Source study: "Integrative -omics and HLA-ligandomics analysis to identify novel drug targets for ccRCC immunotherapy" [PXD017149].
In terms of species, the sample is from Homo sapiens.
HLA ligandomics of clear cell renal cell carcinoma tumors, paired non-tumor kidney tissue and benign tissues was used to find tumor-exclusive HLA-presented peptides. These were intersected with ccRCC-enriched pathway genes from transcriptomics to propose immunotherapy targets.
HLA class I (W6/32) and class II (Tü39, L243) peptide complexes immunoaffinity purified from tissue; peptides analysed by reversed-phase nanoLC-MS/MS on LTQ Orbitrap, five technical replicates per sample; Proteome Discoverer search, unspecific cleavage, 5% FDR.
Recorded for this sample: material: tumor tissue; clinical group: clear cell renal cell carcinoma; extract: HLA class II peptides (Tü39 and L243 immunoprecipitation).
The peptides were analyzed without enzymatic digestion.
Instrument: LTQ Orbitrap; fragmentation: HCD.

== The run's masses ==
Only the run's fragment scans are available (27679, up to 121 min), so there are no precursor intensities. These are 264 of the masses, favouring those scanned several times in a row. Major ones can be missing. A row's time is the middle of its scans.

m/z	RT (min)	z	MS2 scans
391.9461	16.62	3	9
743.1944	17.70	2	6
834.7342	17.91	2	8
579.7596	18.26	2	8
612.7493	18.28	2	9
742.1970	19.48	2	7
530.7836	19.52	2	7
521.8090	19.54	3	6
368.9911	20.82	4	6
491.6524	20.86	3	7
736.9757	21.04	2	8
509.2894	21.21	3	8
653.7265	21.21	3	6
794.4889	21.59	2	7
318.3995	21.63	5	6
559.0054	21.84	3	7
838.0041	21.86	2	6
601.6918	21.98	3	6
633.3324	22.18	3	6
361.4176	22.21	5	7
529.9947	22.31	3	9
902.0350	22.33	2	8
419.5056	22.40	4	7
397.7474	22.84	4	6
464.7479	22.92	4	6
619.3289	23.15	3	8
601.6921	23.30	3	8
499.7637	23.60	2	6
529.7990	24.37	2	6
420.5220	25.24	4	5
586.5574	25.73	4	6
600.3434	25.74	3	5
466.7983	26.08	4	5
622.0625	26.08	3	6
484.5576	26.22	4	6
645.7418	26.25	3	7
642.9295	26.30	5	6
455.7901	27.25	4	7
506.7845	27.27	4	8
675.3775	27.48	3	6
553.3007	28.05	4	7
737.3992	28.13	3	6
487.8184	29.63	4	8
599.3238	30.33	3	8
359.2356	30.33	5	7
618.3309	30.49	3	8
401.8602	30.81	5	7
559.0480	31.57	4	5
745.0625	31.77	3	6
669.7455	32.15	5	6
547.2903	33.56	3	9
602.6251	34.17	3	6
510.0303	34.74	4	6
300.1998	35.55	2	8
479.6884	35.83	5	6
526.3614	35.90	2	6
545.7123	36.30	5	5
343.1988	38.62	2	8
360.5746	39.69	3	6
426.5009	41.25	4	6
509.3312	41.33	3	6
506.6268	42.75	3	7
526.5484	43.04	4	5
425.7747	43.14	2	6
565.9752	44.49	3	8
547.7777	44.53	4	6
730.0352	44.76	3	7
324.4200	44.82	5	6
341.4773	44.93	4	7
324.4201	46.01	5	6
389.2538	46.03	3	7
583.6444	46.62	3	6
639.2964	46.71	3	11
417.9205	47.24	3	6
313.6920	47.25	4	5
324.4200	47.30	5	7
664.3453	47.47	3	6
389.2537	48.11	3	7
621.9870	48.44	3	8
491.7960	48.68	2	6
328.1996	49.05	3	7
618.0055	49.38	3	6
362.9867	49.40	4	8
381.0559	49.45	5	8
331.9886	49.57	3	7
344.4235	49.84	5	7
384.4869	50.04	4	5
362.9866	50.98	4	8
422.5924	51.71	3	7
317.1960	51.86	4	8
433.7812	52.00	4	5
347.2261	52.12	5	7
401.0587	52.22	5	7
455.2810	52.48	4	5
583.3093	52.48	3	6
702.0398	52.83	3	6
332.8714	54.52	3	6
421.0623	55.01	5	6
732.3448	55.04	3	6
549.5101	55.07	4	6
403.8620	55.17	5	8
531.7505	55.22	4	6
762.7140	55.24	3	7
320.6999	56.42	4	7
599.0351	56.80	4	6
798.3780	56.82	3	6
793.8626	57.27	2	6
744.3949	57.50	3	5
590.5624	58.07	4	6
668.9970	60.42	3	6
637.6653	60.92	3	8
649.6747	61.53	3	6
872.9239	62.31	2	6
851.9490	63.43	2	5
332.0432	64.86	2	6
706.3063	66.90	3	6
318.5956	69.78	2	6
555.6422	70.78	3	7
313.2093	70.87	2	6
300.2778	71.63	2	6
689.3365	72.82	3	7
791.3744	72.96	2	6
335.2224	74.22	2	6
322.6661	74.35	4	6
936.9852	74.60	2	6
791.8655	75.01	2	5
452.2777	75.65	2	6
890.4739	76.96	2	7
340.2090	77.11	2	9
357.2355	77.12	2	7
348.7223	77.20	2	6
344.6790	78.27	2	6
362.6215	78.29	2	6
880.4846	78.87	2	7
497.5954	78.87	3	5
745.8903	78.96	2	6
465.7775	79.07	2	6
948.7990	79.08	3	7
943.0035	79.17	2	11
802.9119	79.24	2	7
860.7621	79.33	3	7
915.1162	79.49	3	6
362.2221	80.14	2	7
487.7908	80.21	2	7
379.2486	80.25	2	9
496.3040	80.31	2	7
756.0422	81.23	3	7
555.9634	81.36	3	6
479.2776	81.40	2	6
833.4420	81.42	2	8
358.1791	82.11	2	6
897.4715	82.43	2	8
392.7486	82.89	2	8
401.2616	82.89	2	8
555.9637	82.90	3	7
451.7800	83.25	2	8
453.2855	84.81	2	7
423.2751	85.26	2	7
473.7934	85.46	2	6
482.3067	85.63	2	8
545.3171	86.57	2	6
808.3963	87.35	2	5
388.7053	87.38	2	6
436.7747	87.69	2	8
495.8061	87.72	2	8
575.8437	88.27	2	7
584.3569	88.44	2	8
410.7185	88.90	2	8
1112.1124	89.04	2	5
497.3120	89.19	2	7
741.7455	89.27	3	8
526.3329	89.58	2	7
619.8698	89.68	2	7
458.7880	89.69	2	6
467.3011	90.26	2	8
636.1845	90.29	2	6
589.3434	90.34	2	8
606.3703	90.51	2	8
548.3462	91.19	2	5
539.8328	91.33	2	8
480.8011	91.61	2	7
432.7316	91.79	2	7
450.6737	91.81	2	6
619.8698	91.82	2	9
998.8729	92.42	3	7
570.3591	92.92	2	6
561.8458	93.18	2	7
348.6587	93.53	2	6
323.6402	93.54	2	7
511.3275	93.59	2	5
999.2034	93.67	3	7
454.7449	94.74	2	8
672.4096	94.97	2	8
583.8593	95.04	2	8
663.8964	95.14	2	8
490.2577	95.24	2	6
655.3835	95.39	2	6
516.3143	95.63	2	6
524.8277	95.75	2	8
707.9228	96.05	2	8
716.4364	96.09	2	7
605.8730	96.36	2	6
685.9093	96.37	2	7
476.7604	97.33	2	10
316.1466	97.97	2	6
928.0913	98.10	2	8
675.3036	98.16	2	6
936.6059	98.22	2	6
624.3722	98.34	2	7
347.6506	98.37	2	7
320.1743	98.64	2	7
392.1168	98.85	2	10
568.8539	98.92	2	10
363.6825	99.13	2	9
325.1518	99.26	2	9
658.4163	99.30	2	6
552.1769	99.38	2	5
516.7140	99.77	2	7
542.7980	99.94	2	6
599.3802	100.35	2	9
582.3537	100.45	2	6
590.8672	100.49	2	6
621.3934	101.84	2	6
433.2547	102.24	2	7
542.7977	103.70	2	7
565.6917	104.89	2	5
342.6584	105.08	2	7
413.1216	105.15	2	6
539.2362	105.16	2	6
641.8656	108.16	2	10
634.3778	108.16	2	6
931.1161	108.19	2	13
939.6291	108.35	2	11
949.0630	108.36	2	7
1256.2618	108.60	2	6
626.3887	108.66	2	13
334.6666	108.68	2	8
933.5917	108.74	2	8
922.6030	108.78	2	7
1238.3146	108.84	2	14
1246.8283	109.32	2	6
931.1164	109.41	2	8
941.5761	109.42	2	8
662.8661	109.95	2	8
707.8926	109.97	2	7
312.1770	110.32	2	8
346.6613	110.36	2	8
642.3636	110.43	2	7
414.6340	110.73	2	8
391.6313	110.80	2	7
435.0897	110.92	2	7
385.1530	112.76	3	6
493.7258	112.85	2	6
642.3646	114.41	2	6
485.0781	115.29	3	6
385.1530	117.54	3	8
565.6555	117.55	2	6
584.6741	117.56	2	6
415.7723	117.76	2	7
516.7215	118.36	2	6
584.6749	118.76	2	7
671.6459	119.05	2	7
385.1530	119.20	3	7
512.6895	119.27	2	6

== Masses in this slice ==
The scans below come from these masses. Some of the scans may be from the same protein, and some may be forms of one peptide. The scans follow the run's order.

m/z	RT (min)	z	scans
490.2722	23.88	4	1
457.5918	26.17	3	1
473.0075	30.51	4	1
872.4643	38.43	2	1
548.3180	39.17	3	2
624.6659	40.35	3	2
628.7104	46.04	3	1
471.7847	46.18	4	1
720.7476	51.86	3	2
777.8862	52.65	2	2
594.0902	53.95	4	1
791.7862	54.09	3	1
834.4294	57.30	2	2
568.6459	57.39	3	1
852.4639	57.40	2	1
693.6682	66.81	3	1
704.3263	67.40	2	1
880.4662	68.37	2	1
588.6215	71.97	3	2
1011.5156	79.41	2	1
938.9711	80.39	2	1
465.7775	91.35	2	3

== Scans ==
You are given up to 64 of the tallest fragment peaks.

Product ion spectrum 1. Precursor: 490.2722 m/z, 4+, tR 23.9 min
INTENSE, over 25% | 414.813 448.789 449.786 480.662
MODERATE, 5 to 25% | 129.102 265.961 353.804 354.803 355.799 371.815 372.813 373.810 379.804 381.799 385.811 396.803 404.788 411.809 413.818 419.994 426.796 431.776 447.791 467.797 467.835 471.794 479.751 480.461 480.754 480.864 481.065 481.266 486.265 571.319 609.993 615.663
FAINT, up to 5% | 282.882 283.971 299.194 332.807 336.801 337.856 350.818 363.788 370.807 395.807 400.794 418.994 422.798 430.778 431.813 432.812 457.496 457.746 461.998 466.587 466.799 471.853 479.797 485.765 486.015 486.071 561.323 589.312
Peak identities:
- 561.323: y5
- 615.663: y16(3+)
- 461.998: y16(4+)
- 299.194: b5(2+)
- 466.587: b12(3+)
- 571.319: b15(3+) +SVK
- 485.765: p-18(4+)
- 486.015: p-17(4+)
- 486.265: p-17(4+) 13C
First choice: LRQKAEADKNDKSVKDL 0.90
Protein: Heat shock protein HSP 90-alpha (HSP90AA1, P07900)

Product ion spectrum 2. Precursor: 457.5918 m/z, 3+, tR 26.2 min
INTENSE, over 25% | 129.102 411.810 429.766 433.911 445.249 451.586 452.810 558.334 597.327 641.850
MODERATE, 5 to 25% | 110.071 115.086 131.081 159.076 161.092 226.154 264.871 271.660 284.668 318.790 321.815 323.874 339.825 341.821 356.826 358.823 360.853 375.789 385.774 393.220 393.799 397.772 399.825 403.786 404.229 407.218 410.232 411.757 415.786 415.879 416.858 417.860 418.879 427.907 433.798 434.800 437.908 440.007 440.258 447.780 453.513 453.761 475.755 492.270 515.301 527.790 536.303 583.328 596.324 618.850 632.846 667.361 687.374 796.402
Peak identities:
- 161.092: y2 +AA
- 445.249: y5 +GAR
- 558.334: y6 +L
- 687.374: y7 +E
- 433.911: y13(3+)
- 159.076: b2 +AS
- 271.660: b5(2+) +ARR
- 407.218: b8(2+) +AAE
- 492.270: b10(2+) +LG
- 527.790: b11(2+) +A
- 641.850: y13-17(2+)
- 596.324: b6-17
- 667.361: b7-17
- 796.402: b8-17
- 597.327: b12-17(2+)
- 632.846: b13-17(2+)
- 131.081: a2
- 451.586: p-18(3+)
First choice: ASARRAAELGARAA 0.99
Protein: Glutathione reductase, mitochondrial (GSR, P00390)

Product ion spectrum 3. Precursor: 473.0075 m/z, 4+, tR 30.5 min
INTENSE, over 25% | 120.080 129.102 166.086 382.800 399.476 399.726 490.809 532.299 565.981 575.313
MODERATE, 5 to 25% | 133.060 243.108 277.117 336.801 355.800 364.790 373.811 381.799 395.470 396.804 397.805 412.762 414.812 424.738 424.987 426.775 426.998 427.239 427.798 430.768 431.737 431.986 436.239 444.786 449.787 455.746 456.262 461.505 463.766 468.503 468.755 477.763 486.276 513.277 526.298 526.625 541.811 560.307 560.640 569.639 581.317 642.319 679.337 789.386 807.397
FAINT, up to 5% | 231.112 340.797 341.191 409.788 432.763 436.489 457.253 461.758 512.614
Peak identities:
- 166.086: y1 +F
- 679.337: y5
- 807.397: y6 +Q
- 427.239: b7(2+)
- 477.763: b8(2+) +T
- 541.811: b9(2+) +K
- 456.262: b11(3+) +QR
- 532.299: b13(3+) +ID
- 575.313: b14(3+) +E
- 277.117: y2-18
- 789.386: y6-18
- 468.503: p-18(4+)
- 468.755: p-17(4+)
- 513.277: internal QRID
- 120.080: F immonium
First choice: RQIRQGNTKQRIDEF 0.99
Protein: Ezrin (EZR, P15311) (or a close relative)

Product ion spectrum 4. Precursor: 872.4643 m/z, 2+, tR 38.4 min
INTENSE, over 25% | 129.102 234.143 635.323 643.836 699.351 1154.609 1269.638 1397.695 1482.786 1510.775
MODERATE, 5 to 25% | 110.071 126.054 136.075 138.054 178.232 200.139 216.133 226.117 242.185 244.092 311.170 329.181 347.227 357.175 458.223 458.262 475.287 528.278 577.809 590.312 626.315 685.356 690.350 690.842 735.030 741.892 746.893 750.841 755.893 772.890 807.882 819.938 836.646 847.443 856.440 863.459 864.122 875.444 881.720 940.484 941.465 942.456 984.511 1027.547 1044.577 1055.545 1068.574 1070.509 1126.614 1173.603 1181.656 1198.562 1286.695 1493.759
Peak identities:
- 234.143: y2 +KS
- 347.227: y3 +I
- 475.287: y4 +Q
- 590.312: y5 +D
- 1044.577: y9
- 1286.695: y11 +LE
- 772.890: y13(2+) +EE
- 200.139: b2 +AK
- 329.181: b3 +E
- 458.223: b4 +E
- 856.440: b7 +LER
- 984.511: b8 +Q
- 1055.545: b9 +A
- 528.278: b9(2+)
- 1154.609: b10 +V
- 577.809: b10(2+)
- 1269.638: b11 +D
- 635.323: b11(2+)
- 1397.695: b12 +Q
- 699.351: b12(2+)
- 1510.775: b13 +I
- 755.893: b13(2+)
- 819.938: b14(2+) +K
- 216.133: y2-18
- 458.262: y4-17
- 1027.547: y9-17
- 311.170: b3-18
- 626.315: b11-18(2+)
- 690.350: b12-18(2+)
- 690.842: b12-17(2+)
- 1493.759: b13-17
- 746.893: b13-18(2+)
- 1126.614: a10
- 1482.786: a13
- 863.459: p-18(2+)
- 242.185: internal IK
- 244.092: internal DQ
- 357.175: internal DQI
First choice: AKEELERQAVDQIKS 0.95
Protein: Ezrin (EZR, P15311)

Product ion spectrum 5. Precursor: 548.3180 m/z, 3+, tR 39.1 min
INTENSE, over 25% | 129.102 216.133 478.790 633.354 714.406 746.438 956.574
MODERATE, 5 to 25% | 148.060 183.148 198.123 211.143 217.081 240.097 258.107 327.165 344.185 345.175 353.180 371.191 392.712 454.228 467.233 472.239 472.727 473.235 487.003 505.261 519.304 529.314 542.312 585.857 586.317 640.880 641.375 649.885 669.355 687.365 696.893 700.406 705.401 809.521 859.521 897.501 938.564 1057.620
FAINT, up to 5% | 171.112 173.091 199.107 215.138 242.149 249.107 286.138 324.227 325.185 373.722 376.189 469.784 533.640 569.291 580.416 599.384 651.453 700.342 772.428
Peak identities:
- 148.060: y1 +E
- 249.107: y2 +T
- 505.261: y5 +KAG
- 633.354: y6 +K
- 746.438: y7 +I
- 373.722: y7(2+)
- 859.521: y8 +L
- 956.574: y9 +P
- 478.790: y9(2+)
- 1057.620: y10 +T
- 529.314: y10(2+)
- 585.857: y11(2+) +L
- 649.885: y12(2+) +Q
- 714.406: y13(2+) +E
- 519.304: y14(3+) +K
- 216.133: b2 +SK
- 345.175: b3 +E
- 173.091: b3(2+)
- 473.235: b4 +Q
- 586.317: b5 +L
- 687.365: b6 +T
- 344.185: b6(2+)
- 392.712: b7(2+) +P
- 897.501: b8 +L
- 938.564: y9-18
- 469.784: y9-18(2+)
- 640.880: y12-18(2+)
- 641.375: y12-17(2+)
- 705.401: y13-18(2+)
- 198.123: b2-18
- 199.107: b2-17
- 327.165: b3-18
- 569.291: b5-17
- 669.355: b6-18
- 542.312: p-18(3+)
- 183.148: internal PL-28
- 211.143: internal PL
- 215.138: internal LT
- 240.097: internal EQ-18
- 242.149: internal QL
- 258.107: internal EQ
- 324.227: internal PLI
- 353.180: internal EQL-18
- 371.191: internal EQL
- 472.239: internal EQLT
- 580.416: internal PLIKK
- 651.453: internal PLIKKA
First choice: SKEQLTPLIKKAGTE 0.99
Protein: Apolipoprotein A-II (APOA2, P02652)

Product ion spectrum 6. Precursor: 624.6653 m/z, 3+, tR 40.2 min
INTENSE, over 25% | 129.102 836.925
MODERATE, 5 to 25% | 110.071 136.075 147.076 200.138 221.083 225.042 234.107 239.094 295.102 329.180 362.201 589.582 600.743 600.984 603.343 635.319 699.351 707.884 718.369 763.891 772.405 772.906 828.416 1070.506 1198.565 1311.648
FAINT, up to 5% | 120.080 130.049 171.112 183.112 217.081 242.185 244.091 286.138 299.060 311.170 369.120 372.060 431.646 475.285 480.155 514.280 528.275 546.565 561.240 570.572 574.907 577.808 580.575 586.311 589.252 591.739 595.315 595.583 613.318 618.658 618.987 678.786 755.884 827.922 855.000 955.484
Compared with scan 4, this peptide measures about 128.06 Da heavier. Shared peaks include scan 4's b2, b3, b9(2+), b10(2+), b11(2+) and b12(2+). Shifted by that mass, divided by the ion's charge: scan 4's y2 to 362.201 (y3 here), y3 to 475.285 (y4 here), y4 to 603.343 (y5 here), y5 to 718.369 (y6 here), y13(2+) to 836.925 (y14(2+) here).
Peak identities:
- 147.076: y1 +Q
- 234.107: y2 +S
- 362.201: y3 +K
- 475.285: y4 +I
- 603.343: y5 +Q
- 718.369: y6 +D
- 707.884: y12(2+)
- 772.405: y13(2+) +E
- 836.925: y14(2+) +E
- 600.984: y15(3+) +K
- 200.138: b2 +AK
- 329.180: b3 +E
- 528.275: b9(2+)
- 577.808: b10(2+) +V
- 635.319: b11(2+) +D
- 699.351: b12(2+) +Q
- 130.049: y1-17
- 217.081: y2-17
- 586.311: y5-17
- 763.891: y13-17(2+)
- 827.922: y14-18(2+)
- 828.416: y14-17(2+)
- 183.112: b2-17
- 311.170: b3-18
- 618.658: p-18(3+)
- 618.987: p-17(3+)
- 286.138: internal AVD
- 772.906: y13(2+) 13C
First choice: AKEELERQAVDQIKSQ 0.99
Protein: Ezrin (EZR, P15311)

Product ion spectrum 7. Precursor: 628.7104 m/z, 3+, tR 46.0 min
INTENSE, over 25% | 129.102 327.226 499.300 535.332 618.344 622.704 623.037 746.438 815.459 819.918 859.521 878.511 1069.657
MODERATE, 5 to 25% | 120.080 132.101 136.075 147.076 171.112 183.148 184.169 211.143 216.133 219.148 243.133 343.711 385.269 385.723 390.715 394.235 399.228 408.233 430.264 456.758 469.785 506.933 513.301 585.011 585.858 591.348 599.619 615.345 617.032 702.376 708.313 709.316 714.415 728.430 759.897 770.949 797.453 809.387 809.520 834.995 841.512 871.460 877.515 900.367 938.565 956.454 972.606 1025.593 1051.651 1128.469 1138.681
Relative to scan 5, the neutral mass is about 241.18 Da heavier. Shifted by that mass, divided by the ion's charge: scan 5's b4 to 714.415 (b6 here), b7(2+) to 513.301 (b9(2+) here), b8 to 1138.681 (b10 here), y5 to 746.438 (y7 here), y13(2+) to 834.995 (y15(2+) here).
Peak identities:
- 132.101: y1 +L
- 618.344: y6
- 746.438: y7 +K
- 859.521: y8 +I
- 430.264: y8(2+)
- 972.606: y9 +L
- 1069.657: y10 +P
- 535.332: y10(2+)
- 585.858: y11(2+) +T
- 770.949: y14(2+) +EQL
- 834.995: y15(2+) +K
- 878.511: y16(2+) +S
- 216.133: b2 +KS
- 714.415: b6
- 815.459: b7 +T
- 408.233: b7(2+)
- 456.758: b8(2+) +P
- 1025.593: b9 +L
- 513.301: b9(2+)
- 1138.681: b10 +I
- 243.133: y2-18
- 728.430: y7-18
- 841.512: y8-18
- 1051.651: y10-18
- 797.453: b7-18
- 399.228: b7-18(2+)
- 622.704: p-18(3+)
- 623.037: p-17(3+)
- 183.148: internal PL-28
- 211.143: internal PL
First choice: KSKEQLTPLIKKAGTEL 0.99
Protein: Apolipoprotein A-II (APOA2, P02652)
Apparently also in the isolation window: RGQYCYELDEKAVRPG, 3+, precursor 628.64. Ions: y5 499.300, y8 871.460, b7 900.367, b9 1128.469

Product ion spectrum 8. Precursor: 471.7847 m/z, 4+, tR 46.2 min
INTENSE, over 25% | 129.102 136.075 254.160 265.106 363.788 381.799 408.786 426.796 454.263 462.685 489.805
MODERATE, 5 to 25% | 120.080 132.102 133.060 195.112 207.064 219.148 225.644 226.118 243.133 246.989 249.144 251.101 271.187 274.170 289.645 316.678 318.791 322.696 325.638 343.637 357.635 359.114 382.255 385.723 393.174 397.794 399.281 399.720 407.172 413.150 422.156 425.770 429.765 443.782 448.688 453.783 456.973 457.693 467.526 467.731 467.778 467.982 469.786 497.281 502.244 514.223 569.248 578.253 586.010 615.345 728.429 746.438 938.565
Peak identities:
- 132.102: y1 +L
- 746.438: y7
- 586.010: y16(3+)
- 243.133: y2-18
- 728.429: y7-18
- 399.720: b7-17(2+)
- 467.526: p-17(4+)
- 467.778: p-17(4+) 13C
First choice: KSKEQLTPLIKKAGTEL 0.60
Protein: Apolipoprotein A-II (APOA2, P02652), if the peptide is right

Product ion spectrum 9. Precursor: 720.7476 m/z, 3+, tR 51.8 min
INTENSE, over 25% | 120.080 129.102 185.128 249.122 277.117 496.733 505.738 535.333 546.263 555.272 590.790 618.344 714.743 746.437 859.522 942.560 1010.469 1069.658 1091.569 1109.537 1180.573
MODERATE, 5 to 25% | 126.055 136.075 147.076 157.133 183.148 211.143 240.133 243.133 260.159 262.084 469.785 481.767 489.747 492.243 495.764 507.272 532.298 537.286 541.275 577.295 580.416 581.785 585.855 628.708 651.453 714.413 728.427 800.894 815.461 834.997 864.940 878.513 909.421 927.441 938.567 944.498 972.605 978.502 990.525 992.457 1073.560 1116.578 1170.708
Relative to scan 7, this peptide measures about 276.11 Da heavier. Recurring here: that scan's y7, y8, y9, y10, y10(2+), y11(2+), y15(2+) and y16(2+). Shifted by that mass: scan 7's b2 to 492.243 (b4 here), b6 to 990.525 (b8 here), b7 to 1091.569 (b9 here).
Peak identities:
- 618.344: y6
- 746.437: y7 +K
- 859.522: y8 +I
- 972.605: y9 +L
- 1069.658: y10 +P
- 535.333: y10(2+)
- 1170.708: y11 +T
- 585.855: y11(2+)
- 834.997: y15(2+)
- 878.513: y16(2+) +S
- 942.560: y17(2+) +K
- 628.708: y17(3+)
- 277.117: b2 +FE
- 492.243: b4 +KS
- 990.525: b8
- 495.764: b8(2+)
- 1091.569: b9 +T
- 243.133: y2-18
- 728.427: y7-18
- 1073.560: b9-18
- 537.286: b9-18(2+)
- 249.122: a2
- 714.743: p-18(3+)
- 580.416: internal PLIKK
- 651.453: internal PLIKKA
- 120.080: F immonium
First choice: FEKSKEQLTPLIKKAGTEL 0.99
Protein: Apolipoprotein A-II (APOA2, P02652)

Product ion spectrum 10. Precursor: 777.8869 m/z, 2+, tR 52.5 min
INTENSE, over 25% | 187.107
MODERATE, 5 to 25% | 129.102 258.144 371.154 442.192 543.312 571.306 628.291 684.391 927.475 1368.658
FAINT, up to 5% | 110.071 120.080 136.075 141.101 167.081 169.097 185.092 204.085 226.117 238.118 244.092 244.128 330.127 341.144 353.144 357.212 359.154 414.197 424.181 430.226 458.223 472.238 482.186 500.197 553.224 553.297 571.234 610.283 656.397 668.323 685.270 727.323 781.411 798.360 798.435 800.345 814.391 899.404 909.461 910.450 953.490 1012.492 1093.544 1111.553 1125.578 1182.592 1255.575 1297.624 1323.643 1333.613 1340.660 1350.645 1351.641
Peak identities:
- 187.107: y2 +PA
- 258.144: y3 +A
- 628.291: y7
- 244.128: b2 +KD
- 359.154: b3 +D
- 458.223: b4 +V
- 571.306: b5 +I
- 684.391: b6 +L
- 798.435: b7 +N
- 927.475: b8 +E
- 1111.553: b10 +PS
- 1182.592: b11 +A
- 1297.624: b12 +D
- 1368.658: b13 +A
- 169.097: y2-18
- 610.283: y7-18
- 226.117: b2-18
- 341.144: b3-18
- 553.297: b5-18
- 781.411: b7-17
- 909.461: b8-18
- 910.450: b8-17
- 1093.544: b10-18
- 1350.645: b13-18
- 1351.641: b13-17
- 430.226: a4
- 543.312: a5
- 656.397: a6
- 1340.660: a13
- 167.081: internal PS-18
- 185.092: internal PS
- 244.092: internal NE
- 330.127: internal DDV
- 371.154: internal PSAD
- 442.192: internal PSADA
First choice: KDDVILNEPSADAPA 0.99
Protein: Integral membrane protein 2B (ITM2B, Q9Y287)

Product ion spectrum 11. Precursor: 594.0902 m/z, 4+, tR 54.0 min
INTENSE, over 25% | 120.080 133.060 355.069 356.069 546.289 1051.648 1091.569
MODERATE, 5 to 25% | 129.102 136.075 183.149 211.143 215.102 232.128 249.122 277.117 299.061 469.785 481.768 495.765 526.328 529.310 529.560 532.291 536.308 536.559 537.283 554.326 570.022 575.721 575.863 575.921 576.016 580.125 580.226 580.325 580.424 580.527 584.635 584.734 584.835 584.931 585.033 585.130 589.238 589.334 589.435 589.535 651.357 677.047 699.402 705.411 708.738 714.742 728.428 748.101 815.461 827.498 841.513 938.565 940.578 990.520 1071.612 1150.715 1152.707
Against scan 9, the neutral mass is about 213.11 Da heavier. Recurring here: scan 9's b2, b8, b8(2+) and b9.
Peak identities:
- 133.060: y1 +N
- 232.128: y2 +V
- 277.117: b2 +FE
- 990.520: b8
- 495.765: b8(2+)
- 1091.569: b9 +T
- 546.289: b9(2+)
- 651.357: b11(2+) +PL
- 677.047: b18(3+)
- 1071.612: b19(2+) +L
- 714.742: b19(3+)
- 215.102: y2-17
- 537.283: b9-18(2+)
- 249.122: a2
- 120.080: F immonium
First choice: FEKSKEQLTPLIKKAGTELVN 0.90
Protein: Apolipoprotein A-II (APOA2, P02652)

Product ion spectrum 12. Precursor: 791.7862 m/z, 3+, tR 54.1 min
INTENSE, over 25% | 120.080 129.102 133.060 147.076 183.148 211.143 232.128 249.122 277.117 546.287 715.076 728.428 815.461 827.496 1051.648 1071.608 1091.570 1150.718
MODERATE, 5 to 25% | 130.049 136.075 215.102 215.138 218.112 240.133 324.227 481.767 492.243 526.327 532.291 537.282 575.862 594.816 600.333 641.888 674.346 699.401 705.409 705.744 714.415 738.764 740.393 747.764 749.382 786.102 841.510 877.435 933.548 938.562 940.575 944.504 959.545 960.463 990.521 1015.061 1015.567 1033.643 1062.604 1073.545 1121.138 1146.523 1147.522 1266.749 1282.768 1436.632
Same neutral mass as scan 11, at another charge and at about the same time. Shared peaks include scan 11's b2, b8, b9, b9(2+), b19(2+), y1 and y2.
Peak identities:
- 133.060: y1 +N
- 232.128: y2 +V
- 959.545: y9
- 1282.768: y12 +PLI
- 641.888: y12(2+)
- 277.117: b2 +FE
- 492.243: b4 +KS
- 749.382: b6 +KE
- 877.435: b7 +Q
- 990.521: b8 +L
- 1091.570: b9 +T
- 546.287: b9(2+)
- 594.816: b10(2+) +P
- 1015.061: b18(2+)
- 1071.608: b19(2+) +L
- 1121.138: b20(2+) +V
- 215.102: y2-17
- 537.282: b9-18(2+)
- 1062.604: b19-18(2+)
- 249.122: a2
- 786.102: p-17(3+)
- 183.148: internal PL-28
- 211.143: internal PL
- 215.138: internal LT
- 324.227: internal PLI
- 120.080: F immonium
- 1015.567: b18(2+) 13C
First choice: FEKSKEQLTPLIKKAGTELVN 0.99
Protein: Apolipoprotein A-II (APOA2, P02652)

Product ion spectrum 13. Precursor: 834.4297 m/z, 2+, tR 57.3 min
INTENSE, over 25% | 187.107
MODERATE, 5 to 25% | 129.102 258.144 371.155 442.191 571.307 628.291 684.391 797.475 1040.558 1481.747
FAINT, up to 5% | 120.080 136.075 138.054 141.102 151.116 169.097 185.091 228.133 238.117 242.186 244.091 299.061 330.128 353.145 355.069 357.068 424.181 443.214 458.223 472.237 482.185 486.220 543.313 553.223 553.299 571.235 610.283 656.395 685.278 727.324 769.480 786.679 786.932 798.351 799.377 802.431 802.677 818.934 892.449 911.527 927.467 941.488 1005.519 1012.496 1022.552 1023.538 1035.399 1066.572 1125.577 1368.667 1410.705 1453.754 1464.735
Relative to scan 10, this peptide measures about 113.09 Da heavier. Recurring here: scan 10's y2, y3 and y7. Moved by the same mass: scan 10's b3 to 472.237 (b4 here), b4 to 571.307 (b5 here), b5 to 684.391 (b6 here), b6 to 797.475 (b7 here), b8 to 1040.558 (b9 here).
Peak identities:
- 187.107: y2 +PA
- 258.144: y3 +A
- 628.291: y7
- 242.186: b2 +IK
- 472.237: b4 +DD
- 571.307: b5 +V
- 684.391: b6 +I
- 797.475: b7 +L
- 1040.558: b9 +NE
- 1410.705: b13
- 1481.747: b14 +A
- 169.097: y2-18
- 610.283: y7-18
- 553.299: b5-18
- 1022.552: b9-18
- 1023.538: b9-17
- 543.313: a5
- 656.395: a6
- 769.480: a7
- 1453.754: a14
- 185.091: internal PS
- 228.133: internal LN
- 244.091: internal NE
- 330.128: internal DDV
- 371.155: internal PSAD
- 442.191: internal PSADA
- 443.214: internal DDVI
- 458.223: internal KDDV
First choice: IKDDVILNEPSADAPA 0.99
Protein: Integral membrane protein 2B (ITM2B, Q9Y287)

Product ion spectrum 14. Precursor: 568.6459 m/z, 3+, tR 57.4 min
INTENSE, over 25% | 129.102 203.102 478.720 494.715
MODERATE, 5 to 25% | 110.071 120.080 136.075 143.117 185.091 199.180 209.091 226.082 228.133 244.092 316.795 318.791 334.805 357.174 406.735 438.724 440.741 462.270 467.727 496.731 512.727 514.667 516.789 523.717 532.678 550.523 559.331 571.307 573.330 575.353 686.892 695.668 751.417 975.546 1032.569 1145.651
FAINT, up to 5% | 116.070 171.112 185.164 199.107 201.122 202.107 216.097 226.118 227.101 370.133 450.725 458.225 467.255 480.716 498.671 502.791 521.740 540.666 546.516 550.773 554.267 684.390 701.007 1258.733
Peak identities:
- 203.102: y2 +PS
- 171.112: b2 +GI
- 462.270: b4 +KY
- 575.353: b5 +I
- 467.255: b8(2+) +KDD
- 1032.569: b9 +V
- 516.789: b9(2+)
- 1145.651: b10 +I
- 573.330: b10(2+)
- 1258.733: b11 +L
- 686.892: b12(2+) +N
- 751.417: b13(2+) +E
- 185.091: y2-18
- 143.117: a2
- 357.174: internal LNE
- 458.225: internal KDDV
- 136.075: Y immonium
First choice: GIKYIKDDVILNEPS 0.99
Protein: Integral membrane protein 2B (ITM2B, Q9Y287)

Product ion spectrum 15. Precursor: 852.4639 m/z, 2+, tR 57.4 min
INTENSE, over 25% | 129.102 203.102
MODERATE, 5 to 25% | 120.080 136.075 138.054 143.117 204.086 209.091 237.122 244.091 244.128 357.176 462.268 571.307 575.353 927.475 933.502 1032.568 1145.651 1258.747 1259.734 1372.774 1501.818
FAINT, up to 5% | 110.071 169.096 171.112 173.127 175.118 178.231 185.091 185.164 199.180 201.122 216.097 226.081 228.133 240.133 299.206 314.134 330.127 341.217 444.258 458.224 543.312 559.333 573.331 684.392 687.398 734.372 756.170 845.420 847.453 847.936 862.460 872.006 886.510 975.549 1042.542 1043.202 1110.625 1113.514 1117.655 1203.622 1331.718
The same neutral mass as scan 14, in a different charge state and at about the same time. Shared peaks include scan 14's b2, b4, b5, b9, b10, b10(2+) and y2.
Peak identities:
- 203.102: y2 +PS
- 171.112: b2 +GI
- 299.206: b3 +K
- 462.268: b4 +Y
- 575.353: b5 +I
- 933.502: b8 +KDD
- 1032.568: b9 +V
- 1145.651: b10 +I
- 573.331: b10(2+)
- 1372.774: b12 +LN
- 1501.818: b13 +E
- 185.091: y2-18
- 314.134: y3-18
- 444.258: b4-18
- 143.117: a2
- 1117.655: a10
- 216.097: internal NE-28
- 226.081: internal NE-18
- 228.133: internal LN
- 244.091: internal NE
- 244.128: internal KD
- 330.127: internal DDV
- 341.217: internal ILN
- 357.176: internal LNE
- 458.224: internal KDDV
- 136.075: Y immonium
First choice: GIKYIKDDVILNEPS 0.99
Protein: Integral membrane protein 2B (ITM2B, Q9Y287)

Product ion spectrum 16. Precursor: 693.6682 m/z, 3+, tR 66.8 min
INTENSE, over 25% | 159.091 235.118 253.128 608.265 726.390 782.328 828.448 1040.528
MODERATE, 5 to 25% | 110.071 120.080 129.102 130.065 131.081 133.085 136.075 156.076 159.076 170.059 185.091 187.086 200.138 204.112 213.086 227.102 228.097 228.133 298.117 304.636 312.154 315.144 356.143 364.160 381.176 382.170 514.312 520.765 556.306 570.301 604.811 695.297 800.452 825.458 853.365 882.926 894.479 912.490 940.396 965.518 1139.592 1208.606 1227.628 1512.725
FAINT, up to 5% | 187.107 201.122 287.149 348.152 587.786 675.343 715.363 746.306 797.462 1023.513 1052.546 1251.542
Peak identities:
- 156.076: y1 +H
- 253.128: y2 +P
- 382.170: y3 +E
- 608.265: y5 +PE
- 304.636: y5(2+)
- 695.297: y6 +S
- 348.152: y6(2+)
- 782.328: y7 +S
- 853.365: y8 +A
- 940.396: y9 +S
- 1251.542: y12 +PDV
- 882.926: y16(2+)
- 315.144: b2 +WQ
- 715.363: b5 +PRF
- 828.448: b6 +L
- 1040.528: b8 +PD
- 520.765: b8(2+)
- 1139.592: b9 +V
- 570.301: b9(2+)
- 235.118: y2-18
- 364.160: y3-18
- 298.117: b2-17
- 1208.606: b10-18
- 604.811: b10-18(2+)
- 287.149: a2
- 800.452: a6
- 131.081: internal SA-28
- 159.076: internal SA
- 185.091: internal SP
- 187.107: internal VS
- 213.086: internal PD
- 227.102: internal PE
- 312.154: internal PDV
- 356.143: internal PEE
- 514.312: internal PRFL
- 726.390: internal PRFLPD
- 110.071: H immonium
- 120.080: F immonium
- 159.091: W immonium
First choice: WQPRFLPDVSASSPEEPH 0.99
Protein: Reticulophagy regulator 2 (RETREG2, Q8NC44)

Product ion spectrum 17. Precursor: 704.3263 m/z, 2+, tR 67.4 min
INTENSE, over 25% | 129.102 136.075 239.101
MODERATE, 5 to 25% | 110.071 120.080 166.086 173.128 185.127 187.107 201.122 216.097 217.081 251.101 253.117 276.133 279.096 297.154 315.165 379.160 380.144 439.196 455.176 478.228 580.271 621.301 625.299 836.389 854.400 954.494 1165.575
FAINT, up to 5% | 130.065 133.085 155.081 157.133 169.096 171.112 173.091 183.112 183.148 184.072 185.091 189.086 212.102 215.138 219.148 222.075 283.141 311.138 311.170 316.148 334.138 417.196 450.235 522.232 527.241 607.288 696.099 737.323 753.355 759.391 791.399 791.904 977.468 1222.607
Peak identities:
- 239.101: y2 +YG
- 455.176: y4 +TD
- 187.107: b2 +VS
- 315.165: b3 +Q
- 478.228: b4 +Y
- 625.299: b5 +F
- 753.355: b6 +Q
- 854.400: b7 +T
- 169.096: b2-18
- 297.154: b3-18
- 607.288: b5-18
- 836.389: b7-18
- 450.235: a4
- 173.128: internal TV-28
- 183.112: internal TV-18
- 189.086: internal TD-28
- 201.122: internal TV
- 216.097: internal SQ
- 217.081: internal TD
- 251.101: internal DY-28
- 276.133: internal FQ
- 279.096: internal DY
- 283.141: internal YF-28
- 311.138: internal YF
- 316.148: internal VTD
- 379.160: internal SQY
- 380.144: internal TDY
- 417.196: internal TVTD
- 439.196: internal QYF
- 120.080: F immonium
- 136.075: Y immonium
First choice: VSQYFQTVTDYG 0.99
Protein: Apolipoprotein A-II (APOA2, P02652)

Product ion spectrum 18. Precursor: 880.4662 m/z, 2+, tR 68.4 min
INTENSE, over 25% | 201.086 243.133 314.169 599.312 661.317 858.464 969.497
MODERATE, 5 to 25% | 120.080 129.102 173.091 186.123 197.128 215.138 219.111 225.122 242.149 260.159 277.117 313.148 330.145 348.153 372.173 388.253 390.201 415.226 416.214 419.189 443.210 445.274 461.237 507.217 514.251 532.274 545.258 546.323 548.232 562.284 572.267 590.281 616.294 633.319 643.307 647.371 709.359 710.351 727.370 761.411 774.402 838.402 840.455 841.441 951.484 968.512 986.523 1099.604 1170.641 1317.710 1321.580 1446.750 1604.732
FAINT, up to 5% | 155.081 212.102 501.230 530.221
Peak identities:
- 260.159: y2 +QL
- 388.253: y3 +K
- 445.274: y4 +G
- 546.323: y5 +T
- 647.371: y6 +T
- 761.411: y7 +N
- 858.464: y8 +P
- 986.523: y9 +Q
- 1099.604: y10 +I
- 1170.641: y11 +A
- 1317.710: y12 +F
- 1446.750: y13 +E
- 201.086: b2 +AE
- 314.169: b3 +L
- 443.210: b4 +E
- 590.281: b5 +F
- 661.317: b6 +A
- 774.402: b7 +I
- 242.149: y2-18
- 243.133: y2-17
- 840.455: y8-18
- 841.441: y8-17
- 968.512: y9-18
- 969.497: y9-17
- 572.267: b5-18
- 643.307: b6-18
- 173.091: a2
- 562.284: a5
- 633.319: a6
- 186.123: internal GK
- 212.102: internal PN
- 219.111: internal FA
- 277.117: internal EF
- 313.148: internal PNT
- 330.145: internal EFA-18
- 348.153: internal EFA
- 372.173: internal ELE
- 390.201: internal LEF
- 415.226: internal TGKQ
- 461.237: internal LEFA
- 599.312: internal PNTTGK
- 120.080: F immonium
First choice: AELEFAIQPNTTGKQL 0.99
Protein: Ezrin (EZR, P15311) (or a close relative)

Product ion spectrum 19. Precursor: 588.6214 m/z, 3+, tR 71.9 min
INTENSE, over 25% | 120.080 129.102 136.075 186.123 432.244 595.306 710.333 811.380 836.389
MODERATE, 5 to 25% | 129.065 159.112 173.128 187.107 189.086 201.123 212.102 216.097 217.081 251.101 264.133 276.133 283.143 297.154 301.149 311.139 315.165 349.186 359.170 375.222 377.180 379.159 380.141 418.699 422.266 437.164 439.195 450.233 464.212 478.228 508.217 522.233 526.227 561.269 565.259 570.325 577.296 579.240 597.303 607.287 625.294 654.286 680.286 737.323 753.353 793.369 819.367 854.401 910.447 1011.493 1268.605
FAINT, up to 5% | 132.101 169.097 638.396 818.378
Compared with scan 17, this peptide measures about 356.20 Da heavier. Shared peaks include scan 17's b2, b3, b4, b5, b6 and b7. Moved by the same mass: that scan's y2 to 595.306 (y5 here), y4 to 811.380 (y7 here).
Peak identities:
- 132.101: y1 +L
- 375.222: y3 +KD
- 432.244: y4 +G
- 595.306: y5 +Y
- 710.333: y6 +D
- 811.380: y7 +T
- 910.447: y8 +V
- 1011.493: y9 +T
- 187.107: b2 +VS
- 315.165: b3 +Q
- 478.228: b4 +Y
- 625.294: b5 +F
- 753.353: b6 +Q
- 854.401: b7 +T
- 577.296: y5-18
- 793.369: y7-18
- 1268.605: y11-18
- 169.097: b2-18
- 297.154: b3-18
- 607.287: b5-18
- 836.389: b7-18
- 159.112: a2
- 450.233: a4
- 597.303: a5
- 173.128: internal TV-28
- 186.123: internal GK
- 189.086: internal TD-28
- 201.123: internal TV
- 216.097: internal SQ
- 217.081: internal TD
- 276.133: internal FQ
- 283.143: internal YF-28
- 301.149: internal GKD
- 311.139: internal YF
- 349.186: internal YGK
- 359.170: internal FQT-18
- 377.180: internal FQT
- 379.159: internal SQY
- 380.141: internal TDY
- 437.164: internal TDYG
- 439.195: internal QYF
- 464.212: internal DYGK
- 526.227: internal SQYF
- 120.080: F immonium
- 136.075: Y immonium
First choice: VSQYFQTVTDYGKDL 0.99
Protein: Apolipoprotein A-II (APOA2, P02652)

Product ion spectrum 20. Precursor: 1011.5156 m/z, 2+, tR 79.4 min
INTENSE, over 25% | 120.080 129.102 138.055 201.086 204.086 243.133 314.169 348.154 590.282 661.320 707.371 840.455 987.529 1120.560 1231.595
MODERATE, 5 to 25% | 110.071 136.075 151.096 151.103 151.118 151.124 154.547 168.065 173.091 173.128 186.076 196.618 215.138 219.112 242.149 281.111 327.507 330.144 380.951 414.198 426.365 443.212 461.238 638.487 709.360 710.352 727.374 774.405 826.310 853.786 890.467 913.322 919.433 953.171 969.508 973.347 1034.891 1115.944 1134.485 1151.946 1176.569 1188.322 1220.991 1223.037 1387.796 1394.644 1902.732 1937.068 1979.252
Against scan 18, the neutral mass is about 262.10 Da heavier. Recurring here: scan 18's b2, b3, b4, b5, b6 and b7. Moved by the same mass: scan 18's y4 to 707.371 (y6 here), y8 to 1120.560 (y10 here).
Peak identities:
- 281.111: y2 +FD
- 707.371: y6
- 1120.560: y10
- 201.086: b2 +AE
- 314.169: b3 +L
- 443.212: b4 +E
- 590.282: b5 +F
- 661.320: b6 +A
- 774.405: b7 +I
- 1231.595: y11-17
- 173.091: a2
- 330.144: internal EFA-18
- 348.154: internal EFA
- 414.198: internal PNTT
- 461.238: internal LEFA
- 120.080: F immonium
First choice: AELEFAIQPNTTGKQLFD 0.99
Protein: Ezrin (EZR, P15311) (or a close relative)

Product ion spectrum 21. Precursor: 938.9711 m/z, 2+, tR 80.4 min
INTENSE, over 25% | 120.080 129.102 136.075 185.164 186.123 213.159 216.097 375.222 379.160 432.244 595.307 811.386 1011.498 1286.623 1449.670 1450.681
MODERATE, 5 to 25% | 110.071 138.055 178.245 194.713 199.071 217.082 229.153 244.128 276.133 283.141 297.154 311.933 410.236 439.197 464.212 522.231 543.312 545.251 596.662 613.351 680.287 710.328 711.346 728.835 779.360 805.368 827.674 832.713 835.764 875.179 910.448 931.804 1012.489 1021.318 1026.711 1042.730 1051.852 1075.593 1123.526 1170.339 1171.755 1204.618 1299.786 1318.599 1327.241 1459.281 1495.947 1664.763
Against scan 19, this peptide measures about 113.09 Da heavier. Recurring here: that scan's y3, y4, y5, y6, y7, y8 and y9.
Peak identities:
- 375.222: y3 +KDL
- 432.244: y4 +G
- 595.307: y5 +Y
- 710.328: y6 +D
- 811.386: y7 +T
- 910.448: y8 +V
- 1011.498: y9 +T
- 1286.623: y11 +FQ
- 1664.763: y14 +SQY
- 213.159: b2 +LV
- 410.236: b4-18
- 185.164: a2
- 379.160: internal SQY
- 439.197: internal QYF
- 464.212: internal DYGK
- 120.080: F immonium
- 136.075: Y immonium
First choice: LVSQYFQTVTDYGKDL 0.99
Protein: Apolipoprotein A-II (APOA2, P02652)

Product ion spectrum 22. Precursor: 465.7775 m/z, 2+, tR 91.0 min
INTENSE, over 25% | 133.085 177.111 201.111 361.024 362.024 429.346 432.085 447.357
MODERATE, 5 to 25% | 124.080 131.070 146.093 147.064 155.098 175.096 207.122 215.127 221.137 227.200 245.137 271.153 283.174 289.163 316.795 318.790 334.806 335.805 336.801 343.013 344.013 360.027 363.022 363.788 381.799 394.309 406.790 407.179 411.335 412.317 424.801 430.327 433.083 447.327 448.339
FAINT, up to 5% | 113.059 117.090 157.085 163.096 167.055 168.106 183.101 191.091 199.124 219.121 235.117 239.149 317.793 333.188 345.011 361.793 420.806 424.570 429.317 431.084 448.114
Peak identities: no assignments
First choice: not identified

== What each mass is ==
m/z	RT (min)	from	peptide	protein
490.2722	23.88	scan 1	LRQKAEADKNDKSVKDL	HSP90AA1
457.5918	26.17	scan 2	ASARRAAELGARAA	GSR
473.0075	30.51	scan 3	RQIRQGNTKQRIDEF	EZR (or a close relative)
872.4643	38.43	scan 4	AKEELERQAVDQIKS	EZR
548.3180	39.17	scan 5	SKEQLTPLIKKAGTE	APOA2
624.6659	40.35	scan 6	AKEELERQAVDQIKSQ	EZR
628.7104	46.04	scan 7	KSKEQLTPLIKKAGTEL	APOA2
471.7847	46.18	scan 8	KSKEQLTPLIKKAGTEL (uncertain)	APOA2, if the peptide is right
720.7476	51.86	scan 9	FEKSKEQLTPLIKKAGTEL	APOA2
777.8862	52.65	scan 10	KDDVILNEPSADAPA	ITM2B
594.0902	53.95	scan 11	FEKSKEQLTPLIKKAGTELVN	APOA2
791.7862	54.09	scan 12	FEKSKEQLTPLIKKAGTELVN	APOA2
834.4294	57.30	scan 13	IKDDVILNEPSADAPA	ITM2B
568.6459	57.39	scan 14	GIKYIKDDVILNEPS	ITM2B
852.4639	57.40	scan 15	GIKYIKDDVILNEPS	ITM2B
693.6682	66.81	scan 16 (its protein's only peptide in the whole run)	WQPRFLPDVSASSPEEPH	RETREG2 (rests on one peptide)
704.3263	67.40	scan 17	VSQYFQTVTDYG	APOA2
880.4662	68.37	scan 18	AELEFAIQPNTTGKQL	EZR (or a close relative)
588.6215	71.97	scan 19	VSQYFQTVTDYGKDL	APOA2
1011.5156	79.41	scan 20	AELEFAIQPNTTGKQLFD	EZR (or a close relative)
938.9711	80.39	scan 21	LVSQYFQTVTDYGKDL	APOA2
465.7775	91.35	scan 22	no label	-

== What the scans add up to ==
- Scans 3, 4, 6, 18 and 20: 5 peptides of Ezrin (EZR, P15311). These scans cover residues 14-31, 399-414 and 569-583 of its 586 residues. 3 of the peptides could also come from a close relative.
- Scans 5, 7, 9, 11, 12, 17, 19 and 21: 7 peptides of Apolipoprotein A-II (APOA2, P02652). These scans cover residues 33-48 and 65-85 of its 100 residues. Scan 8 may belong here too.
- Scans 10, 13, 14 and 15: 3 peptides of Integral membrane protein 2B (ITM2B, Q9Y287). These scans cover residues 90-109 of its 266 residues.